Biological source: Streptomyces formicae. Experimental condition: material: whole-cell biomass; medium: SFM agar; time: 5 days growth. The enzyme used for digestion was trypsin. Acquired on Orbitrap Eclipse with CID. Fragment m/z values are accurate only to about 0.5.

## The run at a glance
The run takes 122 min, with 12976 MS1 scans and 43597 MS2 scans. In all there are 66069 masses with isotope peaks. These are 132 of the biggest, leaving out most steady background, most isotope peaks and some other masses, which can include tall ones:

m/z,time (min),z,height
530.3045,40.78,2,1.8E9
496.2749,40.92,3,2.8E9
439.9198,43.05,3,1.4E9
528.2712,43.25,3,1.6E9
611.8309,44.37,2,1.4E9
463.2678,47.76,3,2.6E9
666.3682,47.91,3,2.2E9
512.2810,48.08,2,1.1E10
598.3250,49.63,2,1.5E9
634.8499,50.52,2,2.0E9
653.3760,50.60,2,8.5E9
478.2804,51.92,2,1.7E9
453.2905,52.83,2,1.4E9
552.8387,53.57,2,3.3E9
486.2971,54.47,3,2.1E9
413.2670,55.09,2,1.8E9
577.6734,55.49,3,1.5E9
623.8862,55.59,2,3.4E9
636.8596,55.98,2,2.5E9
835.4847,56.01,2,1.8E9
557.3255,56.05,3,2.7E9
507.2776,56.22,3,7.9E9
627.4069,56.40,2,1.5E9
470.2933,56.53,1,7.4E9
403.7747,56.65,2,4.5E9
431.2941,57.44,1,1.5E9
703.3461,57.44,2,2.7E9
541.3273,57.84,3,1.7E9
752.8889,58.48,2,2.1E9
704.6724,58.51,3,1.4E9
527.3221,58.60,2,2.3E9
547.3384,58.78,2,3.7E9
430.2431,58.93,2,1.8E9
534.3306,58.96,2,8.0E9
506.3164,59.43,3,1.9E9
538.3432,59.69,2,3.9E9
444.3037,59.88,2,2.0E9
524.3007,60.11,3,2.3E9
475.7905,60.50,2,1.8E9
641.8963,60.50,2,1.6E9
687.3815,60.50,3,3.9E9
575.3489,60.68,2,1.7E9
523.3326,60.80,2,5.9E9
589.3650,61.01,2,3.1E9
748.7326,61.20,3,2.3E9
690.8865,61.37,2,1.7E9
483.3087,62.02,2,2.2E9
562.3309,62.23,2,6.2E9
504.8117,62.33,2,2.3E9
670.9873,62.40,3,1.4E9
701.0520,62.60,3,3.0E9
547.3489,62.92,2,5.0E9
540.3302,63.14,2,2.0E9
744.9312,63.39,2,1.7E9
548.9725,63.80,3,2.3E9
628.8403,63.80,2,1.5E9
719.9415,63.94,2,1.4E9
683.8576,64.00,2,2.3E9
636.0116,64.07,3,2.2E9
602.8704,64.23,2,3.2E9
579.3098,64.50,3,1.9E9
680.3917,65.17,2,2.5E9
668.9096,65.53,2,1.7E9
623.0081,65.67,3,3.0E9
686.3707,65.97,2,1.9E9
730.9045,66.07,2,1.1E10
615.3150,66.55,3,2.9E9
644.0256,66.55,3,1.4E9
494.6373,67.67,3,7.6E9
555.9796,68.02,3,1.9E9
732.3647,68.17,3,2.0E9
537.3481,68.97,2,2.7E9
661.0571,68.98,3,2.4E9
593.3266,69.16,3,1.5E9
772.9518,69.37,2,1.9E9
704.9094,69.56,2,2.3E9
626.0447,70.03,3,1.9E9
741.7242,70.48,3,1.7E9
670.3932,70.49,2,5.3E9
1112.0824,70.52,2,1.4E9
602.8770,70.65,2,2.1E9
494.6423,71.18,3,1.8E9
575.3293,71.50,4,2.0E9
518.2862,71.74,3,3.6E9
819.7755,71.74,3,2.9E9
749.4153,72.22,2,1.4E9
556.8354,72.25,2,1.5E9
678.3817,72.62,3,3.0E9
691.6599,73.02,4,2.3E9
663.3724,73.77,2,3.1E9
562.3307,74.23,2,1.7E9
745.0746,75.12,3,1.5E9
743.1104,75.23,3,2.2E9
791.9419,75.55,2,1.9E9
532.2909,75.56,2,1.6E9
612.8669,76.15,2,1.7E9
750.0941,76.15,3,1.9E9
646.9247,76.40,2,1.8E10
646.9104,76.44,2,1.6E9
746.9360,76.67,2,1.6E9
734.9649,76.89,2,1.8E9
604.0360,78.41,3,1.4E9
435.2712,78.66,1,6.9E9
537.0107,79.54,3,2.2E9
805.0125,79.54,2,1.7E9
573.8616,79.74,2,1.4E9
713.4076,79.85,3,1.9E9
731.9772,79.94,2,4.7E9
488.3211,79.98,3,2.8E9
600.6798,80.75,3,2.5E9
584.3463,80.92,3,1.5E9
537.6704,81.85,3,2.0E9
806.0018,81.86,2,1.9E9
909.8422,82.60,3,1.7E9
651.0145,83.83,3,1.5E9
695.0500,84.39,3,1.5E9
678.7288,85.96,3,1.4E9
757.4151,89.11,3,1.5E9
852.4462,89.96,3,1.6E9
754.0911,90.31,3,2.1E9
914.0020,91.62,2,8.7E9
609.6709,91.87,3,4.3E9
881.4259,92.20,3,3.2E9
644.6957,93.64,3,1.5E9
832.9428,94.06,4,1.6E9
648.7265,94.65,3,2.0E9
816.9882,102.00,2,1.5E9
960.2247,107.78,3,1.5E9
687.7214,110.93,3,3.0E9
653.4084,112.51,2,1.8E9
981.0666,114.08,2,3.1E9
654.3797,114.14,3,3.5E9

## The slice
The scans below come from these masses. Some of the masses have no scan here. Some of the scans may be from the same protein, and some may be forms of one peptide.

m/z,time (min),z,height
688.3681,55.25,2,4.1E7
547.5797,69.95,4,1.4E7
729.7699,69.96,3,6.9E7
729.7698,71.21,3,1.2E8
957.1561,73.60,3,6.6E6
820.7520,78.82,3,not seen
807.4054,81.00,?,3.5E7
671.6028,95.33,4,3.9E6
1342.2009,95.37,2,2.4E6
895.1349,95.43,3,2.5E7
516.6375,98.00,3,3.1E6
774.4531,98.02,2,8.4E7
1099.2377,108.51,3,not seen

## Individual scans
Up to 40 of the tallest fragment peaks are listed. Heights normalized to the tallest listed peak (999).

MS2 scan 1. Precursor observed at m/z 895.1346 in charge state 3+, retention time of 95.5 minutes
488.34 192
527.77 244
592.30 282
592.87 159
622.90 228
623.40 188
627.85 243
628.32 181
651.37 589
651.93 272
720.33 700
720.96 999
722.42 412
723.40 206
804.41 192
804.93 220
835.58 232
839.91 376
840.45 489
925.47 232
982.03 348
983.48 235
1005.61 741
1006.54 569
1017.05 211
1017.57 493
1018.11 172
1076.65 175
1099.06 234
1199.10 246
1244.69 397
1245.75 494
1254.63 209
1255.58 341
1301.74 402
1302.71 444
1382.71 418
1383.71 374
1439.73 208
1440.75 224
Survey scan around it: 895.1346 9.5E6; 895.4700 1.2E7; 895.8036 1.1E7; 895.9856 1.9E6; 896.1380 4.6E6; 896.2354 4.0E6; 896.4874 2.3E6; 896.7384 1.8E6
Fragment matches:
y4+ 488.34
y5+ +Y 651.37
y6+ +A 722.42
y7+ +L 835.58
y9+ +GL 1005.61
y10+ +A 1076.65
y12+ +PA 1244.69
y12++ 622.90
y13+ +G 1301.74
b6+ 983.48
b7++ +A 527.77
b8++ +E 592.30
b9+ +A 1254.63
b9++ 627.85
b10+ +Q 1382.71
b11+ +G 1439.73
b11++ 720.33
b13++ +PA 804.41
b14++ +A 839.91
b18++ 1017.05
b19++ +Y 1099.06
b21++ +EA 1199.10
b22++ +L 1255.58
y6+ M+1 723.40
y9+ M+1 1006.54
b10+ M+1 1383.71
b11+ M+1 1440.75
Potential peptides: {"(tmtpro)-ADLESYAEAQGPAAGLLAYEALR": 0.90}

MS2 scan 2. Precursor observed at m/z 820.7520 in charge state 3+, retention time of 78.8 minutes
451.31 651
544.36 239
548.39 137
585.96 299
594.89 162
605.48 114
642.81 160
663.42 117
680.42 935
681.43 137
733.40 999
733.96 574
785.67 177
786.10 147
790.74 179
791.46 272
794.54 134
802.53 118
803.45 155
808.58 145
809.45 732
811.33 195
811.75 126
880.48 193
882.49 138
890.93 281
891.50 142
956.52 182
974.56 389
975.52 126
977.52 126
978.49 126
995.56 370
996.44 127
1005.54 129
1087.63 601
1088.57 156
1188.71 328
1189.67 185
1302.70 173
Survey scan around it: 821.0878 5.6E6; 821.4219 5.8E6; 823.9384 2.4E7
Fragment matches:
y1+ +K(tmtpro) 451.31
y3+ +NN(deam) 680.42
y4+ +E 809.45
y5+ +A 880.48
y6+ +D 995.56
b4+ 811.33
b5+ +Y 974.56
b6+ +L 1087.63
b6++ 544.36
b7+ +T 1188.71
b7++ 594.89
b8+ +N 1302.70
b9++ +Y 733.40
b12++ +DAE 890.93
b14++ +NN(deam) 1005.54
y2-H2O+ 548.39
y3-NH3+ 663.42
y6-H2O+ 977.52
b5-H2O+ 956.52
b7-H2O++ 585.96
y3+ M+1 681.43
b5+ M+1 975.52
y6+ M+1 996.44
b6+ M+1 1088.57
b7+ M+1 1189.67
Potential peptides: {"(tmtpro)-LTYEYLTNYDAENN(deam)K(tmtpro)": 0.70, "(tmtpro)-LTYEYLTNYDAEN(deam)NK(tmtpro)": 0.30}
These differ only in where the modification sits.

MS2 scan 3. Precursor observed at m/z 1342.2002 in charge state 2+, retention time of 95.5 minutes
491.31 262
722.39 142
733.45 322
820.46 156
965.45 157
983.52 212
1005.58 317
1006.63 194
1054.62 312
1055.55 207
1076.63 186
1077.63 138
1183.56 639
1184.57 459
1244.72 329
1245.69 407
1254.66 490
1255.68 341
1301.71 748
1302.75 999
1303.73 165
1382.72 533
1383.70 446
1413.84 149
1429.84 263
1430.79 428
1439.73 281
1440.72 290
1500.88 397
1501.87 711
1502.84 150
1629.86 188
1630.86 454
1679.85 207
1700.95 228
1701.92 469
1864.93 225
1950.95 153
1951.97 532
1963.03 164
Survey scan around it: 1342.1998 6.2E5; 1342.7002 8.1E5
The same neutral mass as scan 1, in a different charge state and at about the same time. Shared peaks include that scan's b9+, b10+, b11+, y6+, y9+, y10+, y12+ and y13+.
Fragment matches:
y6+ 722.39
y9+ +GLL 1005.58
y10+ +A 1076.63
y12+ +PA 1244.72
y13+ +G 1301.71
y14+ +Q 1429.84
y15+ +A 1500.88
y16+ +E 1629.86
y17+ +A 1700.95
y19+ +SY 1950.95
b2+ +(tmtpro)-AD 491.31
b4+ +LE 733.45
b5+ +S 820.46
b6+ +Y 983.52
b7+ +A 1054.62
b8+ +E 1183.56
b9+ +A 1254.66
b10+ +Q 1382.72
b11+ +G 1439.73
b6-H2O+ 965.45
y9+ M+1 1006.63
b7+ M+1 1055.55
y10+ M+1 1077.63
b8+ M+1 1184.57
b9+ M+1 1255.68
b10+ M+1 1383.70
b11+ M+1 1440.72
Potential peptides: {"(tmtpro)-ADLESYAEAQGPAAGLLAYEALR": 0.99}

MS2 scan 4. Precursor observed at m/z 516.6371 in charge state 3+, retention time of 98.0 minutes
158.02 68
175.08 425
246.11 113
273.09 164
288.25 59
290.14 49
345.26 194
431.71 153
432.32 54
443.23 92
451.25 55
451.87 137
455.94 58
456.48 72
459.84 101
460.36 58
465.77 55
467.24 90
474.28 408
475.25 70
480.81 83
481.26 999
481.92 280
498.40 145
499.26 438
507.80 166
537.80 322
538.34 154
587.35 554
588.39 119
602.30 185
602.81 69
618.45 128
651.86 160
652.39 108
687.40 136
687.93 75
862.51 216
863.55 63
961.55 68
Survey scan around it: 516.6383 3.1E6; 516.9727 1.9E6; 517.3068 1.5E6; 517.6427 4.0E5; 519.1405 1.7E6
Fragment matches:
y1+ +R 175.08
y2+ +A 246.11
y3+ +V 345.26
y4+ +E 474.28
y5+ +L 587.35
y8++ +EDV 465.77
b3+ +(tmtpro)-TLV 618.45
b5+ +ED 862.51
b5++ 431.71
b6+ +V 961.55
b6++ 481.26
b7++ +L 537.80
b8++ +E 602.30
b9++ +V 651.86
b10++ +A 687.40
y1-NH3+ 158.02
y4+ M+1 475.25
y5+ M+1 588.39
b5+ M+1 863.55
Potential peptides: {"(tmtpro)-TLVEDVLEVAR": 0.99}

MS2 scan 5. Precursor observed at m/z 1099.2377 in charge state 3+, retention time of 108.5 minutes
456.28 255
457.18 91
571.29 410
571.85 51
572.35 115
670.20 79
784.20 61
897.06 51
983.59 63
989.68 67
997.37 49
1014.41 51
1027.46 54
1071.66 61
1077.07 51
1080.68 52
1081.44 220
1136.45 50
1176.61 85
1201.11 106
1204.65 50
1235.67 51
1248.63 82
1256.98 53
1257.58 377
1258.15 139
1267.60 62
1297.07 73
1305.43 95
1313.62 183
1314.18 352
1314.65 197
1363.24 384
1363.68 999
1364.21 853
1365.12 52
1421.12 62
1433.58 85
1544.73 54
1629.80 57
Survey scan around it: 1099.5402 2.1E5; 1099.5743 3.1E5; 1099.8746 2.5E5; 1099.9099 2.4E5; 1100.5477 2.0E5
Fragment matches:
y4+ 456.28
y5+ +D 571.29
y6+ +V 670.20
y11+ 1267.60
b8+ 1204.65
b11+ +DGG 1433.58
b13+ +PV 1629.80
b18++ 1071.66
b21++ +EEI 1257.58
b22++ +L 1314.18
b23++ +V 1363.24
a8+ 1176.61
b21-H2O++ or b21-NH3++ 1248.63
y4+ M+1 457.18
Potential peptides: {"(tmtpro)-VEWEGGEIDGGPVAQSLLEEILVDPSPR": 0.90}

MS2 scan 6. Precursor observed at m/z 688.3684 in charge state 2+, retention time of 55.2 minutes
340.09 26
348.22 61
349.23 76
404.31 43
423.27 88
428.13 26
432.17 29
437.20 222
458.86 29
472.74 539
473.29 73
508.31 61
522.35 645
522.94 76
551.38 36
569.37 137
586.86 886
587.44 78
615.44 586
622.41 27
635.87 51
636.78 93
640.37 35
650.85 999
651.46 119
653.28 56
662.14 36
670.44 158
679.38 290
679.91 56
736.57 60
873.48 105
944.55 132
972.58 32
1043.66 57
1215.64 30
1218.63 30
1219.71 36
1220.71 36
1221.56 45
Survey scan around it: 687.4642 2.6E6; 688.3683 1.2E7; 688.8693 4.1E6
Fragment matches:
y5+ 432.17
y7+ +HA 640.37
y8++ +G 349.23
y10+ +FQ 972.58
b1+ +(tmtpro)-V 404.31
b2+ +F 551.38
b4+ +QG 736.57
b5+ +H 873.48
b5++ 437.20
b6+ +A 944.55
b6++ 472.74
b7+ +V 1043.66
b7++ 522.35
b8++ +E 586.86
b9++ +G 615.44
b10++ +A 650.85
y7-H2O+ 622.41
a3+ 651.46
Potential peptides: {"(tmtpro)-VFQGHAVEGAG": 0.99}

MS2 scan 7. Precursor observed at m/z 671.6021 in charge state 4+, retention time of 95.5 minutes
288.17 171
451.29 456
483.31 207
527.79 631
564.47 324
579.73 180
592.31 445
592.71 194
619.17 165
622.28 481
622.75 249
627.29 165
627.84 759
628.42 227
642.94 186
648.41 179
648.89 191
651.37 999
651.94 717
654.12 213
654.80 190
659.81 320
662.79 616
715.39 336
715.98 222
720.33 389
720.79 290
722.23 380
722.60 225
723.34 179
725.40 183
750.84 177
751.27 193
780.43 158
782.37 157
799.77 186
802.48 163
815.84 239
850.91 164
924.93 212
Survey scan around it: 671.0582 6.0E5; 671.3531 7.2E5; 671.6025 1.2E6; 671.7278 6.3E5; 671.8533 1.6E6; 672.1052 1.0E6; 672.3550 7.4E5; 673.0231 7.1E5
Same neutral mass as scan 1, at another charge and at about the same time. Recurring here: scan 1's b11++, y5+, y6+ and y12++.
Fragment matches:
y2+ +LR 288.17
y5+ +YEA 651.37
y6+ +A 722.23
y12++ 622.75
y14++ +QG 715.39
y15++ +A 751.27
y16++ +E 815.84
y17++ +A 850.91
b11++ 720.33
b16++ 924.93
b5-H2O+ 802.48
Potential peptides: {"(tmtpro)-ADLESYAEAQGPAAGLLAYEALR": 0.90}

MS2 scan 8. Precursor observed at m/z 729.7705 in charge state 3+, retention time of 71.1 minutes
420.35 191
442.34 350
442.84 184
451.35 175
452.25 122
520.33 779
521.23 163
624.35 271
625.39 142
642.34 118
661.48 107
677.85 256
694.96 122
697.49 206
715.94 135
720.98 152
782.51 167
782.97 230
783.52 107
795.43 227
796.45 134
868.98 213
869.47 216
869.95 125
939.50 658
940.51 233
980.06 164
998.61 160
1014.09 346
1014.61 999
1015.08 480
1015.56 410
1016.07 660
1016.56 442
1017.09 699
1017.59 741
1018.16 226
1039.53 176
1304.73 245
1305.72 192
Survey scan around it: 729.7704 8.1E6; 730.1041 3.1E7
Fragment matches:
y1+ +K(tmtpro) 451.35
y2++ +K(tmtpro) 442.34
y3+ +D 998.61
y9++ 782.97
b3+ +(tmtpro)-FGD 624.35
b5+ +GN 795.43
b10+ 1304.73
b11++ +K(tmtpro) 869.47
b3+ M+1 625.39
b5+ M+1 796.45
b10+ M+1 1305.72
Potential peptides: {"(tmtpro)-FGDGNPALLDK(tmtpro)K(tmtpro)": 0.90}

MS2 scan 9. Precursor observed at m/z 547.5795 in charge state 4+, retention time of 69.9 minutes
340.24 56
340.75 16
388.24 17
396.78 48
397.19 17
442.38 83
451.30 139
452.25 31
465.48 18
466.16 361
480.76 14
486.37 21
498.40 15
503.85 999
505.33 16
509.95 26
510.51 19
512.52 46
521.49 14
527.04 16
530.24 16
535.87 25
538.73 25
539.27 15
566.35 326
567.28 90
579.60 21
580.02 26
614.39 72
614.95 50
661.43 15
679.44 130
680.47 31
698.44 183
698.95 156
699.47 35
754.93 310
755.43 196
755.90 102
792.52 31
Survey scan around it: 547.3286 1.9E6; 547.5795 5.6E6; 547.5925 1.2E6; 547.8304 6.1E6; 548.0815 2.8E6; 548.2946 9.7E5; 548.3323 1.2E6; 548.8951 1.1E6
Fragment matches:
y1+ +K(tmtpro) 451.30
y2+ +D 566.35
y3+ +L 679.44
y3++ 340.24
y4+ +L 792.52
y4++ 396.78
b6++ 614.39
b8++ +PA 698.44
b9++ +L 754.93
y1+ M+1 452.25
y2+ M+1 567.28
y3+ M+1 680.47
Potential peptides: {"(tmtpro)-K(tmtpro)FGDGNPALLDK(tmtpro)": 0.99}

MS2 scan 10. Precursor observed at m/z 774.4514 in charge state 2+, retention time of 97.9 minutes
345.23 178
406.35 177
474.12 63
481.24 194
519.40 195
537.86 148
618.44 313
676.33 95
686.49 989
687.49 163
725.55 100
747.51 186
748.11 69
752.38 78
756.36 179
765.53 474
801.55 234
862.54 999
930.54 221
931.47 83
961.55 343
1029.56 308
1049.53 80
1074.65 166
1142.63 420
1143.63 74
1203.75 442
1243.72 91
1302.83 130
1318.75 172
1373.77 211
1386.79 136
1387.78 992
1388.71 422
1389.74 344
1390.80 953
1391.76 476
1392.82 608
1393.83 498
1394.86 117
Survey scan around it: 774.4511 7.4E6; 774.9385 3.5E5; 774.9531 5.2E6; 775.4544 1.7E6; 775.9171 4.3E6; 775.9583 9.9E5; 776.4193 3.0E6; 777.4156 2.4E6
Same neutral mass as scan 4, in a different charge state and at about the same time. The peaks in common include scan 4's b3+, b5+, b6+, y3+ and y4+.
Fragment matches:
y3+ +VAR 345.23
y4+ +E 474.12
y6+ +VL 686.49
y7+ +D 801.55
y8+ +E 930.54
y9+ +V 1029.56
y10+ +L 1142.63
b1+ +(tmtpro)-T 406.35
b2+ +L 519.40
b3+ +V 618.44
b4+ +E 747.51
b5+ +D 862.54
b6+ +V 961.55
b7+ +L 1074.65
b8+ +E 1203.75
b9+ +V 1302.83
b10+ +A 1373.77
parent-H2O++ 765.53
y6+ M+1 687.49
y8+ M+1 931.47
y10+ M+1 1143.63
Potential peptides: {"(tmtpro)-TLVEDVLEVAR": 0.99}

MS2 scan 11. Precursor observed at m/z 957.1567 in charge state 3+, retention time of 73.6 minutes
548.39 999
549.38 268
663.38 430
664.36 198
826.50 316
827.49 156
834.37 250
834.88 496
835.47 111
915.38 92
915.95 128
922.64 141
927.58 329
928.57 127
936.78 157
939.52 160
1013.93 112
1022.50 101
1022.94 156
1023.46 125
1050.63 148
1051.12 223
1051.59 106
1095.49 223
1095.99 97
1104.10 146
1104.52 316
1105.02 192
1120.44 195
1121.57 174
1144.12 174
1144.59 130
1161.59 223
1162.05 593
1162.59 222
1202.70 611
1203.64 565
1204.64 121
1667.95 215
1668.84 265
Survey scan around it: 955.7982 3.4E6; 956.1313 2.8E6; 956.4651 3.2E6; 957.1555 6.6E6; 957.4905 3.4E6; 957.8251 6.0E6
Fragment matches:
y2+ +PK(tmtpro) 548.39
y3+ +D 663.38
y4+ +Y 826.50
y5+ +T 927.58
y12+ 1667.95
y12++ 834.88
y13++ +K(tmtpro) 1050.63
b7+ 1202.70
b13++ 915.38
b15++ +LT 1022.94
b16++ +Y 1104.52
b17++ +D 1161.59
y2+ M+1 549.38
y3+ M+1 664.36
y4+ M+1 827.49
y5+ M+1 928.57
b7+ M+1 1203.64
y12+ M+1 1668.84
Potential peptides: {"FSDYAWK(tmtpro)PSADQELTYDPK(tmtpro)": 0.90}

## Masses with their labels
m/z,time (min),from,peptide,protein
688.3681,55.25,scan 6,(tmtpro)-VFQGHAVEGAG,"Oligopeptide ABC transporter, periplasmic oligopeptide-binding protein OppA (A0A291QGP2)"
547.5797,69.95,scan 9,(tmtpro)-K(tmtpro)FGDGNPALLDK(tmtpro),"Oligopeptide ABC transporter, periplasmic oligopeptide-binding protein OppA (A0A291QGP2)"
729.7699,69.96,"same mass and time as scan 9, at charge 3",(tmtpro)-K(tmtpro)FGDGNPALLDK(tmtpro),"Oligopeptide ABC transporter, periplasmic oligopeptide-binding protein OppA (A0A291QGP2)"
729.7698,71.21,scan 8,(tmtpro)-FGDGNPALLDK(tmtpro)K(tmtpro),"Oligopeptide ABC transporter, periplasmic oligopeptide-binding protein OppA (A0A291QGP2)"
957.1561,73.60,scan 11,FSDYAWK(tmtpro)PSADQELTYDPK(tmtpro),"Oligopeptide ABC transporter, periplasmic oligopeptide-binding protein OppA (A0A291QGP2)"
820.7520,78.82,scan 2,(tmtpro)-LTYEYLTNYDAENN(deam)K(tmtpro) (site uncertain),"Oligopeptide ABC transporter, periplasmic oligopeptide-binding protein OppA (A0A291QGP2)"
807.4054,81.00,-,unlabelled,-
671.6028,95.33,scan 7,(tmtpro)-ADLESYAEAQGPAAGLLAYEALR,Folate-dependent protein for Fe/S cluster synthesis/repair in oxidative stress (A0A291QAS6)
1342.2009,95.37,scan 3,(tmtpro)-ADLESYAEAQGPAAGLLAYEALR,Folate-dependent protein for Fe/S cluster synthesis/repair in oxidative stress (A0A291QAS6)
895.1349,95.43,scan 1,(tmtpro)-ADLESYAEAQGPAAGLLAYEALR,Folate-dependent protein for Fe/S cluster synthesis/repair in oxidative stress (A0A291QAS6)
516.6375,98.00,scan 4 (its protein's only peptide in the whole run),(tmtpro)-TLVEDVLEVAR,Sensor protein CseC (A0A291QD57) (rests on one peptide)
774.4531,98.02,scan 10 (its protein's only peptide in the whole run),(tmtpro)-TLVEDVLEVAR,Sensor protein CseC (A0A291QD57) (rests on one peptide)
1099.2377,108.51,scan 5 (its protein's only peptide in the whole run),(tmtpro)-VEWEGGEIDGGPVAQSLLEEILVDPSPR,Regulator of polyketide synthase expression (A0A291QIJ9) (rests on one peptide)

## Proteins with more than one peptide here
- Scans 2, 6, 8, 9 and 11: 5 peptides of Oligopeptide ABC transporter, periplasmic oligopeptide-binding protein OppA (KY5_5861c, A0A291QGP2). These scans cover residues 91-105, 323-335, 353-363 and 369-387 of its 628 residues.